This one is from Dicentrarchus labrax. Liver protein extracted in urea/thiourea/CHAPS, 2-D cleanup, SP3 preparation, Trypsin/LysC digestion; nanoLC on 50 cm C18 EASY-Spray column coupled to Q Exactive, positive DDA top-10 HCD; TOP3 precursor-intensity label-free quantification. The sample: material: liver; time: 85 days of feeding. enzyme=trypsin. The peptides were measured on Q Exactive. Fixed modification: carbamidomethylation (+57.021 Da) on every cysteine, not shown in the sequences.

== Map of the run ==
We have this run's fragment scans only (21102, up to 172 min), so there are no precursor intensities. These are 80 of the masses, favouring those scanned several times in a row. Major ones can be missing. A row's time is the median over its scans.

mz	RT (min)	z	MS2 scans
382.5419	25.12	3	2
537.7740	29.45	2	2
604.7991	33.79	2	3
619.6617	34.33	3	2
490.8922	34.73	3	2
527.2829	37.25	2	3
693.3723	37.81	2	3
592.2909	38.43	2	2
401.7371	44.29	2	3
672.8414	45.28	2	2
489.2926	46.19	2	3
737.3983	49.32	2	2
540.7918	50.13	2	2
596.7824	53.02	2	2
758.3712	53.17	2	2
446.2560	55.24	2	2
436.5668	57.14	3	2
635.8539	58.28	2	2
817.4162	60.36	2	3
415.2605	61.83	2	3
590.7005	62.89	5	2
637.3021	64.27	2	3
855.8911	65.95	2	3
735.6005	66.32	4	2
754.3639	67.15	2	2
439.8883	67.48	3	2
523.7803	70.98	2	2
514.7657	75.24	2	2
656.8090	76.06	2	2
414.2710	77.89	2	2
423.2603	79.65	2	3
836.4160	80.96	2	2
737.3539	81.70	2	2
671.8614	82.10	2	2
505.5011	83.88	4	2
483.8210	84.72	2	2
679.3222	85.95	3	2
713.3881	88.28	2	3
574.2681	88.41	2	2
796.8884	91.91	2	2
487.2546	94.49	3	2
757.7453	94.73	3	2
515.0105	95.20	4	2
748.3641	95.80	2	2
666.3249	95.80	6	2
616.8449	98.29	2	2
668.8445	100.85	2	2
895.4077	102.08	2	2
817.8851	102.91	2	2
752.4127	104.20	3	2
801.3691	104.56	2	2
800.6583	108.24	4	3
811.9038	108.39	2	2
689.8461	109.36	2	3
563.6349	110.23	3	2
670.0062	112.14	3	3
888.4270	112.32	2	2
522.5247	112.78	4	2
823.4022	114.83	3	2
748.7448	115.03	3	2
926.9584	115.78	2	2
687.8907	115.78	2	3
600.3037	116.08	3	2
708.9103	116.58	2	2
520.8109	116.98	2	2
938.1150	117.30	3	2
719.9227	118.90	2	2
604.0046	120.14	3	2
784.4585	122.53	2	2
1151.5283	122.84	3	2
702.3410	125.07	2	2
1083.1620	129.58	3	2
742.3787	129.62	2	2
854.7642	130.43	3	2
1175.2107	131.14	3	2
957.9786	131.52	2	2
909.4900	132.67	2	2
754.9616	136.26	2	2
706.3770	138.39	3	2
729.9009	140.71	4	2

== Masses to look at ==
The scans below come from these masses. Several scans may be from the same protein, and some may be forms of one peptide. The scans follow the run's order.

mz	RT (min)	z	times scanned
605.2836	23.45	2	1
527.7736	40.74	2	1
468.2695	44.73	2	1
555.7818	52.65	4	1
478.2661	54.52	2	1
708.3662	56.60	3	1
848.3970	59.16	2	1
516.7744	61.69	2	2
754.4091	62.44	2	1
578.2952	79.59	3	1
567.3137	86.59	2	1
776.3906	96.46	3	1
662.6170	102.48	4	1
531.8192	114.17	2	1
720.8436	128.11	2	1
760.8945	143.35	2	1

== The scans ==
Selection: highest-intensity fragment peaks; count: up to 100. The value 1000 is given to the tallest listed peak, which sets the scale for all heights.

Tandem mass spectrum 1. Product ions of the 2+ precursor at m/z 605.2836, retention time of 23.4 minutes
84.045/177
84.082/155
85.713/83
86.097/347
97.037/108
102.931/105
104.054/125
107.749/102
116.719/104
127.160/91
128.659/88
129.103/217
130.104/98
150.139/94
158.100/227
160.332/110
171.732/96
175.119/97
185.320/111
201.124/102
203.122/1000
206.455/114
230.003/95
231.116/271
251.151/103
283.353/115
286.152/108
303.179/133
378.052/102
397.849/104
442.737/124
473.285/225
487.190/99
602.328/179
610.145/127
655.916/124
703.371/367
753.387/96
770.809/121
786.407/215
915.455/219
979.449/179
Best hit: MVEM(+15.99)TEAVQR
How sure: very high
Peak annotations:
| m/z | ion |
|---|---|
| 175.119 | y1 |
| 303.179 | y2 |
| 473.285 | y4 |
| 602.328 | y5 |
| 703.371 | y6 |
| 979.449 | y8 |
| 231.116 | b2 |
| 286.152 | y2-NH3 |
| 786.407 | y7-CH4SO |
| 915.455 | y8-CH4SO |
| 203.122 | a2 |
| 84.045 | Imm-E-H2O |
| 104.054 | Imm-M |

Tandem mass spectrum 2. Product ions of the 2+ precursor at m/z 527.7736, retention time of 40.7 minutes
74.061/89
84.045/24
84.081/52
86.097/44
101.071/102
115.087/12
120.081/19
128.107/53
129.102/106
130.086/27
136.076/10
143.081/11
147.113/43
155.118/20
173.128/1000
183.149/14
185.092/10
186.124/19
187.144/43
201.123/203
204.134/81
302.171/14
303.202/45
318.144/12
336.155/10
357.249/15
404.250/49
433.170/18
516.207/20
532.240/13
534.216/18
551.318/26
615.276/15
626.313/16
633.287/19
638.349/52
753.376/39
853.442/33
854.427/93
Best hit: TVTQHANGAR
How sure: low
Peak annotations:
| m/z | ion |
|---|---|
| 753.376 | y7 |
| 854.427 | y8 |
| 201.123 | b2 |
| 302.171 | b3 |
| 74.061 | a1 |
| 173.128 | a2 |
| 84.045 | Imm-Q-NH3 |
| 101.071 | Imm-Q |

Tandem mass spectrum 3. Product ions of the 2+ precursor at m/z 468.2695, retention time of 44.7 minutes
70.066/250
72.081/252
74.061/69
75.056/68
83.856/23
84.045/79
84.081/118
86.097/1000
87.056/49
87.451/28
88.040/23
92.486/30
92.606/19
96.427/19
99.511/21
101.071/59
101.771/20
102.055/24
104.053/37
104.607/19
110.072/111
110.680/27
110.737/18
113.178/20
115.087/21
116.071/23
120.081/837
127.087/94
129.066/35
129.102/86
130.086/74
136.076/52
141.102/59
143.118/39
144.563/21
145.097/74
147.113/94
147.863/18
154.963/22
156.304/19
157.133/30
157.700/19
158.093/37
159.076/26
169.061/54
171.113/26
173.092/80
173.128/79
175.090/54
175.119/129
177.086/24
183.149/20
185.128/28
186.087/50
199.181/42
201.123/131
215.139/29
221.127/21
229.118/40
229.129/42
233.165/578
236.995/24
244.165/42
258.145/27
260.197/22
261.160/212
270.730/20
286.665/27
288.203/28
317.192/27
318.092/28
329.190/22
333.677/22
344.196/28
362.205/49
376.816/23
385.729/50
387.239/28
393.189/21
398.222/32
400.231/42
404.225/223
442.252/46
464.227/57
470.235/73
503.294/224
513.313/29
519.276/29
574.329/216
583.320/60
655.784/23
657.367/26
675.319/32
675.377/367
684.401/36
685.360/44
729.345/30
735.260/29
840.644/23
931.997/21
Best hit: FLTAVSAAR
How sure: very high
Peak annotations:
| m/z | ion |
|---|---|
| 175.119 | y1 |
| 317.192 | y3 |
| 404.225 | y4 |
| 503.294 | y5 |
| 574.329 | y6 |
| 675.377 | y7 |
| 261.160 | b2 |
| 362.205 | b3 |
| 158.093 | y1-NH3 |
| 229.129 | y2-NH3 |
| 657.367 | y7-H2O |
| 329.190 | y7-H2O++ |
| 385.729 | y8-H2O++ |
| 344.196 | b3-H2O |
| 233.165 | a2 |
| 143.118 | internal AV-CO |
| 145.097 | internal TA-CO |
| 159.076 | internal SA |
| 171.113 | internal AV |
| 173.092 | internal TA |
| 215.139 | internal LT |
| 258.145 | internal AVS |
| 72.081 | Imm-V |
| 74.061 | Imm-T |
| 86.097 | Imm-L/I |
| 120.081 | Imm-F |

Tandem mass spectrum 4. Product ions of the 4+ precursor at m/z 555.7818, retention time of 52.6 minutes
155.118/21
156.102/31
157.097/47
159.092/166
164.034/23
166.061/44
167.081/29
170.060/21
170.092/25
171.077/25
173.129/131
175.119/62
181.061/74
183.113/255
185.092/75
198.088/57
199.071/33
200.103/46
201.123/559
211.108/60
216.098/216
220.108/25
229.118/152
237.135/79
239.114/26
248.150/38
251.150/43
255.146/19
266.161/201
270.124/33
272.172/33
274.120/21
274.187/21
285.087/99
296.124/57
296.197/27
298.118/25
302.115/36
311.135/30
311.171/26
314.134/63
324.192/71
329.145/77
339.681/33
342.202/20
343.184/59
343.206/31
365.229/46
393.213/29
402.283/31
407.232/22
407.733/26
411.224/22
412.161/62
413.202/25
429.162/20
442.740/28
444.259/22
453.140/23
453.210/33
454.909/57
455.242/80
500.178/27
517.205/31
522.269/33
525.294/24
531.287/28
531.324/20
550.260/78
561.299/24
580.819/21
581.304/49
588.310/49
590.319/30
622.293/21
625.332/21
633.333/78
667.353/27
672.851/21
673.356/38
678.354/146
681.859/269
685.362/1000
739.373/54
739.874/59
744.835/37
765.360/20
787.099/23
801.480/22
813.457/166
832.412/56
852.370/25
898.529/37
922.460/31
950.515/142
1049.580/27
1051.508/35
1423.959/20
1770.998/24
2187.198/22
Best hit: EVLSQWDPSEVHKPGSTAPR
How sure: very high
Peak annotations:
| m/z | ion |
|---|---|
| 175.119 | y1 |
| 272.172 | y2 |
| 343.206 | y3 |
| 444.259 | y4 |
| 531.287 | y5 |
| 588.310 | y6 |
| 685.362 | y7 |
| 343.184 | y7++ |
| 813.457 | y8 |
| 407.232 | y8++ |
| 950.515 | y9 |
| 1049.580 | y10 |
| 525.294 | y10++ |
| 633.333 | y12++ |
| 681.859 | y13++ |
| 454.909 | y13+++ |
| 739.373 | y14++ |
| 832.412 | y15++ |
| 229.118 | b2 |
| 342.202 | b3 |
| 255.146 | y2-NH3 |
| 667.353 | y7-H2O |
| 581.304 | y11-NH3++ |
| 672.851 | y13-H2O++ |
| 211.108 | b2-H2O |
| 324.192 | b3-H2O |
| 411.224 | b4-H2O |
| 201.123 | a2 |
| 157.097 | internal PS-CO |
| 167.081 | internal PS-H2O |
| 185.092 | internal PS |
| 198.088 | internal SQ-H2O |
| 216.098 | internal SQ |
| 237.135 | internal VH |
| 266.161 | internal HK |
| 274.120 | internal WD-CO |
| 296.124 | internal PSE-H2O |
| 302.115 | internal WD |
| 314.134 | internal PSE |
| 365.229 | internal VHK |
| 413.202 | internal PSEV |
| 429.162 | internal DPSE |
| 453.210 | internal SEVH |
| 517.205 | internal SQWD |
| 550.260 | internal PSEVH |
| 678.354 | internal PSEVHK |
| 159.092 | Imm-W |
| 455.242 | y13+++ M+1 |
| 739.874 | y14++ M+1 |

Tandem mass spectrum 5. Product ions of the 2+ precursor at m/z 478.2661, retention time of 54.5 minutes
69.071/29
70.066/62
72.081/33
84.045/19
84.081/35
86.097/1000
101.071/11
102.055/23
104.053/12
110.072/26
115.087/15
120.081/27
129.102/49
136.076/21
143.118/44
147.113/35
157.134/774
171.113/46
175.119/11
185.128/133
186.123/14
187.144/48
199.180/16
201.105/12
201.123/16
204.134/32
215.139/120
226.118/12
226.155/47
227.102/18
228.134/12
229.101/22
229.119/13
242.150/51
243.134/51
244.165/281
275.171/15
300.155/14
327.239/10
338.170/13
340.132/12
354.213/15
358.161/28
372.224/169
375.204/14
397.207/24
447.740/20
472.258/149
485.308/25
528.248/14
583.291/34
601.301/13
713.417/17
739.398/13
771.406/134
Best hit: AIGLEPMPK
How sure: very high
Peak annotations:
| m/z | ion |
|---|---|
| 147.113 | y1 |
| 244.165 | y2 |
| 375.204 | y3 |
| 472.258 | y4 |
| 601.301 | y5 |
| 771.406 | y7 |
| 185.128 | b2 |
| 242.150 | b3 |
| 129.102 | y1-H2O |
| 226.155 | y2-H2O |
| 583.291 | y5-H2O |
| 157.134 | a2 |
| 143.118 | internal IG-CO |
| 171.113 | internal IG |
| 201.105 | internal PM-CO |
| 215.139 | internal LE-CO |
| 227.102 | internal EP |
| 229.101 | internal PM |
| 243.134 | internal LE |
| 300.155 | internal GLE |
| 397.207 | internal GLEP |
| 70.066 | Imm-P |
| 84.045 | Imm-E-H2O |
| 84.081 | Imm-K-NH3 |
| 86.097 | Imm-L/I |
| 102.055 | Imm-E |
| 104.053 | Imm-M |

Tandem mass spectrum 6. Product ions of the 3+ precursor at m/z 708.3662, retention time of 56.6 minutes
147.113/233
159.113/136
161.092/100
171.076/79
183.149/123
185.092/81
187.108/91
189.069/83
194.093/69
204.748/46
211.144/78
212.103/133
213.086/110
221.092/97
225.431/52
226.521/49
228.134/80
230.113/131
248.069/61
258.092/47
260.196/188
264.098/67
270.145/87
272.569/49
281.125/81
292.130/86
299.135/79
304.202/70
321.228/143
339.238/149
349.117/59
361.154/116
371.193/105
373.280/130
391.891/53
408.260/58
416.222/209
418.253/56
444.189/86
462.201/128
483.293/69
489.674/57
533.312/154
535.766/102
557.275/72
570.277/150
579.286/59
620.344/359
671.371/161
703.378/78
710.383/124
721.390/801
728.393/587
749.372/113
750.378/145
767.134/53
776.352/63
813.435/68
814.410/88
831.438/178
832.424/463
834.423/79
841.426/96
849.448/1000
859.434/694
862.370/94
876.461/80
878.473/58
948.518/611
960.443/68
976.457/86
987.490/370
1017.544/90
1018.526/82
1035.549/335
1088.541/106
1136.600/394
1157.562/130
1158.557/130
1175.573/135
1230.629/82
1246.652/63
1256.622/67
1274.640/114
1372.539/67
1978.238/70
Best hit: KPIGSTSGMQTSVQTSCLLK
How sure: very high
Peak annotations:
| m/z | ion |
|---|---|
| 147.113 | y1 |
| 260.196 | y2 |
| 373.280 | y3 |
| 533.312 | y4 |
| 620.344 | y5 |
| 721.390 | y6 |
| 849.448 | y7 |
| 948.518 | y8 |
| 1035.549 | y9 |
| 1136.600 | y10 |
| 339.238 | b3 |
| 483.293 | b5 |
| 671.371 | b7 |
| 728.393 | b8 |
| 859.434 | b9 |
| 987.490 | b10 |
| 1088.541 | b11 |
| 1175.573 | b12 |
| 1274.640 | b13 |
| 703.378 | y6-H2O |
| 831.438 | y7-H2O |
| 832.424 | y7-NH3 |
| 416.222 | y7-H2O++ |
| 1017.544 | y9-H2O |
| 1018.526 | y9-NH3 |
| 1246.652 | y11-H2O |
| 321.228 | b3-H2O |
| 710.383 | b8-H2O |
| 841.426 | b9-H2O |
| 535.766 | b11-H2O++ |
| 1157.562 | b12-H2O |
| 579.286 | b12-H2O++ |
| 1256.622 | b13-H2O |
| 159.113 | internal SV-CO |
| 183.149 | internal PI-CO |
| 187.108 | internal SV |
| 189.069 | internal GM |
| 211.144 | internal PI |
| 212.103 | internal QT-H2O |
| 228.134 | internal VQ |
| 230.113 | internal QT |
| 248.069 | internal SC |
| 349.117 | internal TSC |
| 361.154 | internal MQT |
| 462.201 | internal TSCL |
| 1158.557 | b12-H2O M+1 |

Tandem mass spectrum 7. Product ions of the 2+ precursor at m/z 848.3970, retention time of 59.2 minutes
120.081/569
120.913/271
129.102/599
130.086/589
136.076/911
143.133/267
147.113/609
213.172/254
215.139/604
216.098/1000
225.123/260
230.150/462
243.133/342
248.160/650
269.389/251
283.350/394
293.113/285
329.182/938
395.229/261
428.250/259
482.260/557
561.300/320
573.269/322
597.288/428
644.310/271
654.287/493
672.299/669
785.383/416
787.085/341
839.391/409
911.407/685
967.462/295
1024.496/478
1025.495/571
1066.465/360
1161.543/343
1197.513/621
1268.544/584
Best hit: ELYEHIQADDSFTK
How sure: very high
Peak annotations:
| m/z | ion |
|---|---|
| 147.113 | y1 |
| 248.160 | y2 |
| 395.229 | y3 |
| 482.260 | y4 |
| 597.288 | y5 |
| 911.407 | y8 |
| 1024.496 | y9 |
| 1161.543 | y10 |
| 243.133 | b2 |
| 672.299 | b5 |
| 785.383 | b6 |
| 129.102 | y1-H2O |
| 130.086 | y1-NH3 |
| 230.150 | y2-H2O |
| 225.123 | b2-H2O |
| 654.287 | b5-H2O |
| 1197.513 | b10-NH3 |
| 215.139 | a2 |
| 839.391 | parent-H2O++ |
| 293.113 | internal YE |
| 120.081 | Imm-F |
| 136.076 | Imm-Y |
| 1025.495 | y9 M+1 |

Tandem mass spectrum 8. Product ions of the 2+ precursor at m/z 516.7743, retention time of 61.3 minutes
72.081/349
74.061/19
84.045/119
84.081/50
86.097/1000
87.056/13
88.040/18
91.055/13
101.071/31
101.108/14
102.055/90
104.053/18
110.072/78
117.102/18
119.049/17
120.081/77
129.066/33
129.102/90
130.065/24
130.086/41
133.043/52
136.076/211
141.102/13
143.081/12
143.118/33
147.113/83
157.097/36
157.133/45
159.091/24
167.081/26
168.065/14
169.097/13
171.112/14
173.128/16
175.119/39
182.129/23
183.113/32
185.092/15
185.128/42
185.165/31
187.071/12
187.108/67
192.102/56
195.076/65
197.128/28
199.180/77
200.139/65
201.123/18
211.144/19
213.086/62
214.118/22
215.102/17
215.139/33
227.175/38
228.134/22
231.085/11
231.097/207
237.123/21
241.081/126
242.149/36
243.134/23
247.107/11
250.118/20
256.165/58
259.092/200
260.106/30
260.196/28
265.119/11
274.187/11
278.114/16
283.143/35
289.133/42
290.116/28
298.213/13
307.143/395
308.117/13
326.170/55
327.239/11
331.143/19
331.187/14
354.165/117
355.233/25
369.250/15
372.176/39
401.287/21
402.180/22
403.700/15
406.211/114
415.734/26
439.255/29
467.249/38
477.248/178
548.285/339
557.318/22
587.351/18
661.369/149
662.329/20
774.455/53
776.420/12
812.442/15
Best hit: EELLAAVCK
How sure: very high
Peak annotations:
| m/z | ion |
|---|---|
| 147.113 | y1 |
| 307.143 | y2 |
| 406.211 | y3 |
| 477.248 | y4 |
| 548.285 | y5 |
| 661.369 | y6 |
| 331.187 | y6++ |
| 774.455 | y7 |
| 259.092 | b2 |
| 372.176 | b3 |
| 129.102 | y1-H2O |
| 130.086 | y1-NH3 |
| 289.133 | y2-H2O |
| 290.116 | y2-NH3 |
| 241.081 | b2-H2O |
| 354.165 | b3-H2O |
| 467.249 | b4-H2O |
| 102.055 | a1 |
| 231.097 | a2 |
| 143.081 | internal AA |
| 143.118 | internal AV-CO |
| 157.133 | internal LA-CO |
| 171.112 | internal AV |
| 185.128 | internal LA |
| 199.180 | internal LL-CO |
| 215.139 | internal EL-CO |
| 227.175 | internal LL |
| 242.149 | internal AAV |
| 243.134 | internal EL |
| 256.165 | internal LAA |
| 260.106 | internal VC |
| 298.213 | internal LLA |
| 331.143 | internal AVC |
| 355.233 | internal LAAV |
| 369.250 | internal LLAA |
| 402.180 | internal AAVC |
| 72.081 | Imm-V |
| 84.045 | Imm-E-H2O |
| 84.081 | Imm-K-NH3 |
| 86.097 | Imm-L/I |
| 101.108 | Imm-K |
| 133.043 | Imm-C(cam) |

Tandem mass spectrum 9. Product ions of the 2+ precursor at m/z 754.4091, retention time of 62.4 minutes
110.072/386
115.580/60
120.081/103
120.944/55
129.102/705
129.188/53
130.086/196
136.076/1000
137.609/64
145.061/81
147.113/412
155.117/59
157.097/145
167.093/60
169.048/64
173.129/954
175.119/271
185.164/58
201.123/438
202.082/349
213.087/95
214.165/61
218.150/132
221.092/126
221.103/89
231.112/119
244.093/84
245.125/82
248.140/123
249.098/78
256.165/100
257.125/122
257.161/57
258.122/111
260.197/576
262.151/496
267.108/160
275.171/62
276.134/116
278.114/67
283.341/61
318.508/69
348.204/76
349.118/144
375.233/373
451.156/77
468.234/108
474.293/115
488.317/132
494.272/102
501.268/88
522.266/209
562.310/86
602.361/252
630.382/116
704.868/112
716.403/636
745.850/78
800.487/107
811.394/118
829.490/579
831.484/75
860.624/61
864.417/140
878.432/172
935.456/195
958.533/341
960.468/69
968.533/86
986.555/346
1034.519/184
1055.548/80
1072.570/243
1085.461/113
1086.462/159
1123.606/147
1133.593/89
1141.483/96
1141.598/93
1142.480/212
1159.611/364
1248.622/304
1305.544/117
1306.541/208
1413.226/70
Best hit: VGVEHGEGLGVVDLK
How sure: very high
Peak annotations:
| m/z | ion |
|---|---|
| 147.113 | y1 |
| 260.197 | y2 |
| 474.293 | y4 |
| 630.382 | y6 |
| 800.487 | y8 |
| 986.555 | y10 |
| 1123.606 | y11 |
| 562.310 | y11++ |
| 704.868 | y14++ |
| 157.097 | b2 |
| 256.165 | b3 |
| 522.266 | b5 |
| 878.432 | b9 |
| 935.456 | b10 |
| 468.234 | b10++ |
| 1034.519 | b11 |
| 1133.593 | b12 |
| 1248.622 | b13 |
| 130.086 | y1-NH3 |
| 968.533 | y10-H2O |
| 129.102 | a2 |
| 494.272 | a5 |
| 244.093 | internal GEG |
| 110.072 | Imm-H |
Another precursor seems to contribute: SGGM(+15.99)SNELNNIISR, charge 2, m/z 754.37; its peaks: b2 145.061, y1 175.119, b3 202.082, y2 262.151, b4 349.118, y3 375.233, y4 488.317, y5 602.361, y6 716.403, y7 829.490, y8 958.533, y9 1072.570, y10 1159.611

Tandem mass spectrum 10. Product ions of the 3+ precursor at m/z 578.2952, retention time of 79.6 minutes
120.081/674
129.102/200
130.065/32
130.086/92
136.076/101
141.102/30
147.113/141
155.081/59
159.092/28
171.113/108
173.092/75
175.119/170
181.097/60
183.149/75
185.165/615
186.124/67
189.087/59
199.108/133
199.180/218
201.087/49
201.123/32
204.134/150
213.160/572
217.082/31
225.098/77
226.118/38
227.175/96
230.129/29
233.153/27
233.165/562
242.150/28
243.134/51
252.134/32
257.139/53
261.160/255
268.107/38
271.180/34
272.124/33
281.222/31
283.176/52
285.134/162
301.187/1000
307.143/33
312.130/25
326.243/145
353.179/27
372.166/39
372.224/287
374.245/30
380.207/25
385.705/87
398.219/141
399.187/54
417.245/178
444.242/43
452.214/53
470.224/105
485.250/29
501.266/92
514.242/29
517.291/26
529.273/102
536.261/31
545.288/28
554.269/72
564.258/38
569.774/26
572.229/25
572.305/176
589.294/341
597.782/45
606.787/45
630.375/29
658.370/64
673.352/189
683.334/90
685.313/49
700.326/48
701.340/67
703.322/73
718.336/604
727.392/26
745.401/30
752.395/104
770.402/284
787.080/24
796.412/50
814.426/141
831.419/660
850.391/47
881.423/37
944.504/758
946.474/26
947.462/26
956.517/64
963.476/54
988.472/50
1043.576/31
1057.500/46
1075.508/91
Best hit: LFIFHSSMPTAEAPGK
How sure: very high
Peak annotations:
| m/z | ion |
|---|---|
| 147.113 | y1 |
| 204.134 | y2 |
| 301.187 | y3 |
| 372.224 | y4 |
| 501.266 | y5 |
| 572.305 | y6 |
| 673.352 | y7 |
| 770.402 | y8 |
| 385.705 | y8++ |
| 988.472 | y10 |
| 1075.508 | y11 |
| 606.787 | y12++ |
| 261.160 | b2 |
| 374.245 | b3 |
| 658.370 | b5 |
| 745.401 | b6 |
| 963.476 | b8 |
| 129.102 | y1-H2O |
| 130.086 | y1-NH3 |
| 186.124 | y2-H2O |
| 283.176 | y3-H2O |
| 752.395 | y8-H2O |
| 1057.500 | y11-H2O |
| 597.782 | y12-H2O++ |
| 727.392 | b6-H2O |
| 814.426 | b7-H2O |
| 233.165 | a2 |
| 630.375 | a5 |
| 226.118 | internal APG |
| 272.124 | internal AEA |
| 312.130 | internal HSS |
| 372.166 | internal FHS |
| 398.219 | internal IFH |
| 399.187 | internal PTAE |
| 470.224 | internal PTAEA |
| 485.250 | internal IFHS |
| 545.288 | internal FIFH |
| 120.081 | Imm-F |

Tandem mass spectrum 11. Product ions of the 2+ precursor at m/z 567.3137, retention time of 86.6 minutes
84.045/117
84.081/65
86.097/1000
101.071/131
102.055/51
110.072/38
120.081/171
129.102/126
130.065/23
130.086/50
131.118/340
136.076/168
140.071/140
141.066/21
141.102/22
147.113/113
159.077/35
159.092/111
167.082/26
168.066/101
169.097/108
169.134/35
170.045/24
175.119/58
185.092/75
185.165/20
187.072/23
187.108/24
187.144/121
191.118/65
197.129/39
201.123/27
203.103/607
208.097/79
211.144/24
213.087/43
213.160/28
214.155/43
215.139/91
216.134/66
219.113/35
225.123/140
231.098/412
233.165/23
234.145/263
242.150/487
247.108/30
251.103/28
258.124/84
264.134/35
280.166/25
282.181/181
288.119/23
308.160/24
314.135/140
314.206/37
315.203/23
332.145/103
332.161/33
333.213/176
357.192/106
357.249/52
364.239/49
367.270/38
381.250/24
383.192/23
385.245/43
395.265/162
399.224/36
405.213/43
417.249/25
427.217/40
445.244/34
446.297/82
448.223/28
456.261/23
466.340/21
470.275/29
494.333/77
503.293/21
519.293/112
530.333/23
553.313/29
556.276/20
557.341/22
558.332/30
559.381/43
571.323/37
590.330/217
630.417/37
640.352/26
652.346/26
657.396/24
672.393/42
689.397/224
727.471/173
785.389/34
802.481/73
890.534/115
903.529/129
Best hit: TETLVAWVSK
How sure: very high
Peak annotations:
| m/z | ion |
|---|---|
| 147.113 | y1 |
| 234.145 | y2 |
| 333.213 | y3 |
| 519.293 | y4 |
| 590.330 | y5 |
| 689.397 | y6 |
| 802.481 | y7 |
| 903.529 | y8 |
| 231.098 | b2 |
| 332.145 | b3 |
| 129.102 | y1-H2O |
| 130.086 | y1-NH3 |
| 216.134 | y2-H2O |
| 315.203 | y3-H2O |
| 213.087 | b2-H2O |
| 314.135 | b3-H2O |
| 427.217 | b4-H2O |
| 203.103 | a2 |
| 169.097 | internal VS-H2O |
| 185.165 | internal LV-CO |
| 187.108 | internal VS |
| 187.144 | internal TL-CO |
| 197.129 | internal TL-H2O |
| 213.160 | internal LV |
| 215.139 | internal TL |
| 258.124 | internal AW |
| 314.206 | internal TLV |
| 357.192 | internal VAW |
| 385.245 | internal TLVA |
| 456.261 | internal VAWV |
| 470.275 | internal LVAW |
| 84.045 | Imm-E-H2O |
| 84.081 | Imm-K-NH3 |
| 86.097 | Imm-L/I |
| 102.055 | Imm-E |
| 159.092 | Imm-W |

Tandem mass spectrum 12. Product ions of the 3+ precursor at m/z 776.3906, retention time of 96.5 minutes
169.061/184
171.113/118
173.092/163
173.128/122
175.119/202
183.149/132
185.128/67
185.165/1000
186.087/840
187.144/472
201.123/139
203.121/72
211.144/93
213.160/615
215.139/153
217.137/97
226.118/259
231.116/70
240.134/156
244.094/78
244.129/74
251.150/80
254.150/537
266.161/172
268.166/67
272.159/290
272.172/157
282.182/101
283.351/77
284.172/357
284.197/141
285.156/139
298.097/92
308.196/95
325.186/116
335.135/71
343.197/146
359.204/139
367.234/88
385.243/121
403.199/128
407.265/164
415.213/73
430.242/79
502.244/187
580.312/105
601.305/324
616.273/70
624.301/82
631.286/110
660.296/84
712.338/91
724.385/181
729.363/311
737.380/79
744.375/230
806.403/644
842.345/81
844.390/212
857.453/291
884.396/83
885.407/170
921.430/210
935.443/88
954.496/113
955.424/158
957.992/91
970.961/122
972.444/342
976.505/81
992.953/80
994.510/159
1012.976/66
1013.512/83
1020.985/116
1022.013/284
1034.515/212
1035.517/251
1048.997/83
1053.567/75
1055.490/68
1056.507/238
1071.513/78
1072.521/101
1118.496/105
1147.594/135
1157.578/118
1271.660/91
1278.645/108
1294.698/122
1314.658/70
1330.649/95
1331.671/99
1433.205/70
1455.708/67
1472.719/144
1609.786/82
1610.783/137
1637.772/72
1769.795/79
Best hit: GQVPPLVTTDFTVQDQGNASPR
How sure: very high
Peak annotations:
| m/z | ion |
|---|---|
| 175.119 | y1 |
| 272.172 | y2 |
| 359.204 | y3 |
| 430.242 | y4 |
| 601.305 | y6 |
| 729.363 | y7 |
| 844.390 | y8 |
| 972.444 | y9 |
| 1071.513 | y10 |
| 1022.013 | y19++ |
| 186.087 | b2 |
| 285.156 | b3 |
| 712.338 | y7-NH3 |
| 955.424 | y9-NH3 |
| 169.061 | b2-NH3 |
| 308.196 | internal PPL |
| 325.186 | internal QVP |
| 407.265 | internal VPPL |
| 1072.521 | y10 M+1 |

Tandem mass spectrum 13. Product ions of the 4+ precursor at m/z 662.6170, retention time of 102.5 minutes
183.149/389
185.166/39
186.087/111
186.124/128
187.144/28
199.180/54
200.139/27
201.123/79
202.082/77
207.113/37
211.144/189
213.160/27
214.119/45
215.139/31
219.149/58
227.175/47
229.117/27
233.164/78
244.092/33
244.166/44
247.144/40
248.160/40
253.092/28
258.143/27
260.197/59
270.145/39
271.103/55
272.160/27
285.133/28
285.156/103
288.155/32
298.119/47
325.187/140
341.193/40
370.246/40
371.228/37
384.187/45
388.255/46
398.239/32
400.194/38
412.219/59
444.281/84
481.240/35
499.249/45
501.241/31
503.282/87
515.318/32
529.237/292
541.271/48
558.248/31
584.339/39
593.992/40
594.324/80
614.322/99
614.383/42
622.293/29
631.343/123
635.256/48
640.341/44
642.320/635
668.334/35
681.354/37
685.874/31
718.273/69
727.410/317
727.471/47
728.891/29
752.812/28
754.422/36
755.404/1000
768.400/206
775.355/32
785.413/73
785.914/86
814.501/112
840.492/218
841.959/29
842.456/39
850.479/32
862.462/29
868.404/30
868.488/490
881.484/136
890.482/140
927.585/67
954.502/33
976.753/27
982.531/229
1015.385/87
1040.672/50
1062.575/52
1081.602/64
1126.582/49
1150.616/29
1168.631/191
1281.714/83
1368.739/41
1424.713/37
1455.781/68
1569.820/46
Best hit: RNEELILPINSSLSVTLHQDQLK
How sure: very high
Peak annotations:
| m/z | ion |
|---|---|
| 260.197 | y2 |
| 388.255 | y3 |
| 503.282 | y4 |
| 631.343 | y5 |
| 768.400 | y6 |
| 881.484 | y7 |
| 982.531 | y8 |
| 1081.602 | y9 |
| 1168.631 | y10 |
| 1281.714 | y11 |
| 1368.739 | y12 |
| 1455.781 | y13 |
| 1569.820 | y14 |
| 785.413 | y14++ |
| 841.959 | y15++ |
| 890.482 | y16++ |
| 593.992 | y16+++ |
| 400.194 | b3 |
| 529.237 | b4 |
| 642.320 | b5 |
| 755.404 | b6 |
| 868.488 | b7 |
| 370.246 | y3-H2O |
| 371.228 | y3-NH3 |
| 1150.616 | y10-H2O |
| 850.479 | b7-H2O |
| 501.241 | a4 |
| 614.322 | a5 |
| 727.410 | a6 |
| 840.492 | a7 |
| 183.149 | internal LP-CO |
| 187.144 | internal TL-CO |
| 199.180 | internal LI-CO |
| 201.123 | internal SL |
| 202.082 | internal NS |
| 211.144 | internal LP |
| 215.139 | internal TL |
| 227.175 | internal LI |
| 244.092 | internal NE |
| 270.145 | internal SSL-H2O |
| 288.155 | internal SSL |
| 325.187 | internal PIN |
| 412.219 | internal PINS |
| 499.249 | internal PINSS |
| 594.324 | y16+++ M+1 |
| 785.914 | y14++ M+1 |
| 842.456 | y15++ M+1 |

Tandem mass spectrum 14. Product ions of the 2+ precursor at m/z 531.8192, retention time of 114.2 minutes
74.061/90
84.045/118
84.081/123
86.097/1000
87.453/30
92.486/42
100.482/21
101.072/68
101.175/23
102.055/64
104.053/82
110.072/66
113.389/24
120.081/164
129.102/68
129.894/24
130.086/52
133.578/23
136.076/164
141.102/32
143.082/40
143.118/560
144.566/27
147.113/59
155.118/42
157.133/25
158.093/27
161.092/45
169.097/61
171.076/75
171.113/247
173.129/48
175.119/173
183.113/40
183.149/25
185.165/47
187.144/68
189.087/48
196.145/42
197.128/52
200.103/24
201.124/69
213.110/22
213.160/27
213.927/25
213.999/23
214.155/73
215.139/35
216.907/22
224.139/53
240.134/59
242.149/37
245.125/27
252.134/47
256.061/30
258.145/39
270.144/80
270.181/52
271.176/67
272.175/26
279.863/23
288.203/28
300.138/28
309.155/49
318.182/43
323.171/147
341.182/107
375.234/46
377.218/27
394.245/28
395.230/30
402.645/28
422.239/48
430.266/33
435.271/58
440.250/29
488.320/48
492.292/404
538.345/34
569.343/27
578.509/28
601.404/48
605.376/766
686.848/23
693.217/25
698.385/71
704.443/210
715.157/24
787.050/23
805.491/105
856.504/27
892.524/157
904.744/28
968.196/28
Best hit: GLSTVIGFLR
How sure: very high
Peak annotations:
| m/z | ion |
|---|---|
| 175.119 | y1 |
| 288.203 | y2 |
| 435.271 | y3 |
| 492.292 | y4 |
| 605.376 | y5 |
| 704.443 | y6 |
| 805.491 | y7 |
| 892.524 | y8 |
| 171.113 | b2 |
| 258.145 | b3 |
| 158.093 | y1-NH3 |
| 271.176 | y2-NH3 |
| 394.245 | y7-H2O++ |
| 240.134 | b3-H2O |
| 341.182 | b4-H2O |
| 440.250 | b5-H2O |
| 143.118 | a2 |
| 161.092 | internal ST-CO |
| 171.076 | internal ST-H2O |
| 173.129 | internal LS-CO |
| 183.113 | internal LS-H2O |
| 185.165 | internal VI-CO |
| 189.087 | internal ST |
| 201.124 | internal LS |
| 213.160 | internal VI |
| 270.181 | internal VIG |
| 318.182 | internal IGF |
| 74.061 | Imm-T |
| 86.097 | Imm-L/I |
| 120.081 | Imm-F |

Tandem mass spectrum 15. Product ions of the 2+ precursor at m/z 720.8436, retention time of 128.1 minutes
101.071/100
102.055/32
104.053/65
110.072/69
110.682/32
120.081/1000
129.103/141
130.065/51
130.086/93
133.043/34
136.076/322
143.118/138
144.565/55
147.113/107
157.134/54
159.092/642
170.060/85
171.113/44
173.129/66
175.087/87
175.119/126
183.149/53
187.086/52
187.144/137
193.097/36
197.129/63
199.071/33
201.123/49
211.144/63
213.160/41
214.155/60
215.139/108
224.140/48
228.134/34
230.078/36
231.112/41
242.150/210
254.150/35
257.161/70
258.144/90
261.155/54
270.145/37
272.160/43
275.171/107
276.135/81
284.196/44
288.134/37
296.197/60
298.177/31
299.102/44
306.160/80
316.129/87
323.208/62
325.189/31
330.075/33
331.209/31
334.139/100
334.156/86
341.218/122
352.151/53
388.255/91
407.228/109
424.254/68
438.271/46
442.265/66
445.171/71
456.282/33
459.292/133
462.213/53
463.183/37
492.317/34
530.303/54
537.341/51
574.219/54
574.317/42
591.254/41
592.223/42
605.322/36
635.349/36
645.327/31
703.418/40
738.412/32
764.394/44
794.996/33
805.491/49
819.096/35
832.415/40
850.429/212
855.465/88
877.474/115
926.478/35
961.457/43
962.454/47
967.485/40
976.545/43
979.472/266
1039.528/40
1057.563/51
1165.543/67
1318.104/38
Best hit: AGFWEEFDALQK
How sure: very high
Peak annotations:
| m/z | ion |
|---|---|
| 147.113 | y1 |
| 275.171 | y2 |
| 388.255 | y3 |
| 459.292 | y4 |
| 574.317 | y5 |
| 850.429 | y7 |
| 979.472 | y8 |
| 1165.543 | y9 |
| 276.135 | b3 |
| 462.213 | b4 |
| 591.254 | b5 |
| 129.103 | y1-H2O |
| 130.086 | y1-NH3 |
| 257.161 | y2-H2O |
| 258.144 | y2-NH3 |
| 442.265 | y4-NH3 |
| 832.415 | y7-H2O |
| 961.457 | y8-H2O |
| 962.454 | y8-NH3 |
| 101.071 | a2 |
| 334.139 | internal FDA |
| 445.171 | internal WEE |
| 463.183 | internal EFDA |
| 102.055 | Imm-E |
| 120.081 | Imm-F |
| 159.092 | Imm-W |

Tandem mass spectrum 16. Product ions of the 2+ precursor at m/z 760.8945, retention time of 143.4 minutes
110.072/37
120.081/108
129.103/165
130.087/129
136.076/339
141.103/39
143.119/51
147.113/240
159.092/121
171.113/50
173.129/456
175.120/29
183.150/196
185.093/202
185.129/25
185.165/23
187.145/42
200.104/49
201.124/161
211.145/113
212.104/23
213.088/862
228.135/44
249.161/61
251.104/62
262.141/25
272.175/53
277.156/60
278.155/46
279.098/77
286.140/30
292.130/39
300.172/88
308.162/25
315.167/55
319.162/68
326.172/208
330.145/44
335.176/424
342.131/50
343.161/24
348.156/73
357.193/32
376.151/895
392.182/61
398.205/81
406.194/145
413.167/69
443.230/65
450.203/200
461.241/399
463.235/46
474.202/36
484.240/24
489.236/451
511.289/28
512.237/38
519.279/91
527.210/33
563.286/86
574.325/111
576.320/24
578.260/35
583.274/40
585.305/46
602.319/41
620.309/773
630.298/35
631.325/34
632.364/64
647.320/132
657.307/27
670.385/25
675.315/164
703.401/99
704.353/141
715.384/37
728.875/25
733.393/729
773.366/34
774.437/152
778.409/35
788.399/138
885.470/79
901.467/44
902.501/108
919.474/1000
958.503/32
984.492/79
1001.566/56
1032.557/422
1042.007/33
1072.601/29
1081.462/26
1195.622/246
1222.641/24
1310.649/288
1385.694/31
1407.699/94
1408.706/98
Best hit: IPDYLWLGLDGMK
How sure: very high
Peak annotations:
| m/z | ion |
|---|---|
| 147.113 | y1 |
| 278.155 | y2 |
| 335.176 | y3 |
| 450.203 | y4 |
| 563.286 | y5 |
| 620.309 | y6 |
| 733.393 | y7 |
| 919.474 | y8 |
| 1032.557 | y9 |
| 1195.622 | y10 |
| 1310.649 | y11 |
| 1407.699 | y12 |
| 704.353 | y12++ |
| 211.145 | b2 |
| 326.172 | b3 |
| 489.236 | b4 |
| 602.319 | b5 |
| 788.399 | b6 |
| 958.503 | b8 |
| 129.103 | y1-H2O |
| 130.087 | y1-NH3 |
| 715.384 | y7-H2O |
| 647.320 | y11-NH3++ |
| 308.162 | b3-H2O |
| 183.150 | a2 |
| 461.241 | a4 |
| 574.325 | a5 |
| 143.119 | internal LG-CO |
| 171.113 | internal LG |
| 185.093 | internal PD-CO |
| 213.088 | internal PD |
| 249.161 | internal YL-CO |
| 251.104 | internal DY-CO |
| 272.175 | internal LW-CO |
| 277.156 | internal YL |
| 279.098 | internal DY |
| 286.140 | internal GLD |
| 300.172 | internal LW |
| 343.161 | internal GLDG |
| 357.193 | internal WLG |
| 376.151 | internal PDY |
| 392.182 | internal DYL |
| 463.235 | internal YLW |
| 576.320 | internal YLWL |
| 578.260 | internal DYLW |
| 675.315 | internal PDYLW |
| 136.076 | Imm-Y |
| 159.092 | Imm-W |
| 1408.706 | y12 M+1 |

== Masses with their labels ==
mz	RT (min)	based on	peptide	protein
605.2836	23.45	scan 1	MVEM(+15.99)TEAVQR	mvda
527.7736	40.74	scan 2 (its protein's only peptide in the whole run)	TVTQHANGAR (uncertain)	nrxn2a, if the peptide is right (rests on one peptide)
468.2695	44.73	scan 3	FLTAVSAAR	aadat
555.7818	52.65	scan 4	EVLSQWDPSEVHKPGSTAPR	aadat
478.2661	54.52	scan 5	AIGLEPMPK	mvda
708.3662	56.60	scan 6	KPIGSTSGMQTSVQTSCLLK	mvda
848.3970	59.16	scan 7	ELYEHIQADDSFTK	lss
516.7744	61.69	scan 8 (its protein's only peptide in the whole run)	EELLAAVCK	nmrk1 (rests on one peptide)
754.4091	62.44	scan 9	VGVEHGEGLGVVDLK	Fumarylacetoacetate hydrolase domain containing 2A (A0A8C4IHH5)
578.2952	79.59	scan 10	LFIFHSSMPTAEAPGK	sec24d
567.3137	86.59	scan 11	TETLVAWVSK	Fumarylacetoacetate hydrolase domain containing 2A (A0A8C4IHH5)
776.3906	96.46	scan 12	GQVPPLVTTDFTVQDQGNASPR	sec24d
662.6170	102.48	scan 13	RNEELILPINSSLSVTLHQDQLK	mvda
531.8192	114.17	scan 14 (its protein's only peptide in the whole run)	GLSTVIGFLR	dhrs13b.2 (rests on one peptide)
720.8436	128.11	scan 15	AGFWEEFDALQK	a variant or close relative of ptpn11a
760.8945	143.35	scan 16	IPDYLWLGLDGMK	lss

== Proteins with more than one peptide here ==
- Scans 1, 5, 6 and 13: 4 peptides of Diphosphomevalonate decarboxylase (mvda, A0A8P4KAE7). These scans cover residues 33-55, 213-232, 243-252 and 363-371 of its 406 residues.
- Scans 3 and 4: 2 peptides of Kynurenine/alpha-aminoadipate aminotransferase, mitochondrial (aadat, A0A8C4F2Q4). These scans cover residues 33-41 and 200-219 of its 452 residues.
- Scans 7 and 16: 2 peptides of Terpene cyclase/mutase family member (lss, A0A8C4I6W1). These scans cover residues 319-332 and 366-378 of its 735 residues.
- Scans 9 and 11: 2 peptides of Fumarylacetoacetate hydrolase domain containing 2A (A0A8C4IHH5). These scans cover residues 17-31 and 231-240 of its 289 residues.
- Scans 10 and 12: 2 peptides of SEC24 homolog D, COPII coat complex component (sec24d, A0A8C4I6M0). These scans cover residues 321-342 and 609-624 of its 1064 residues.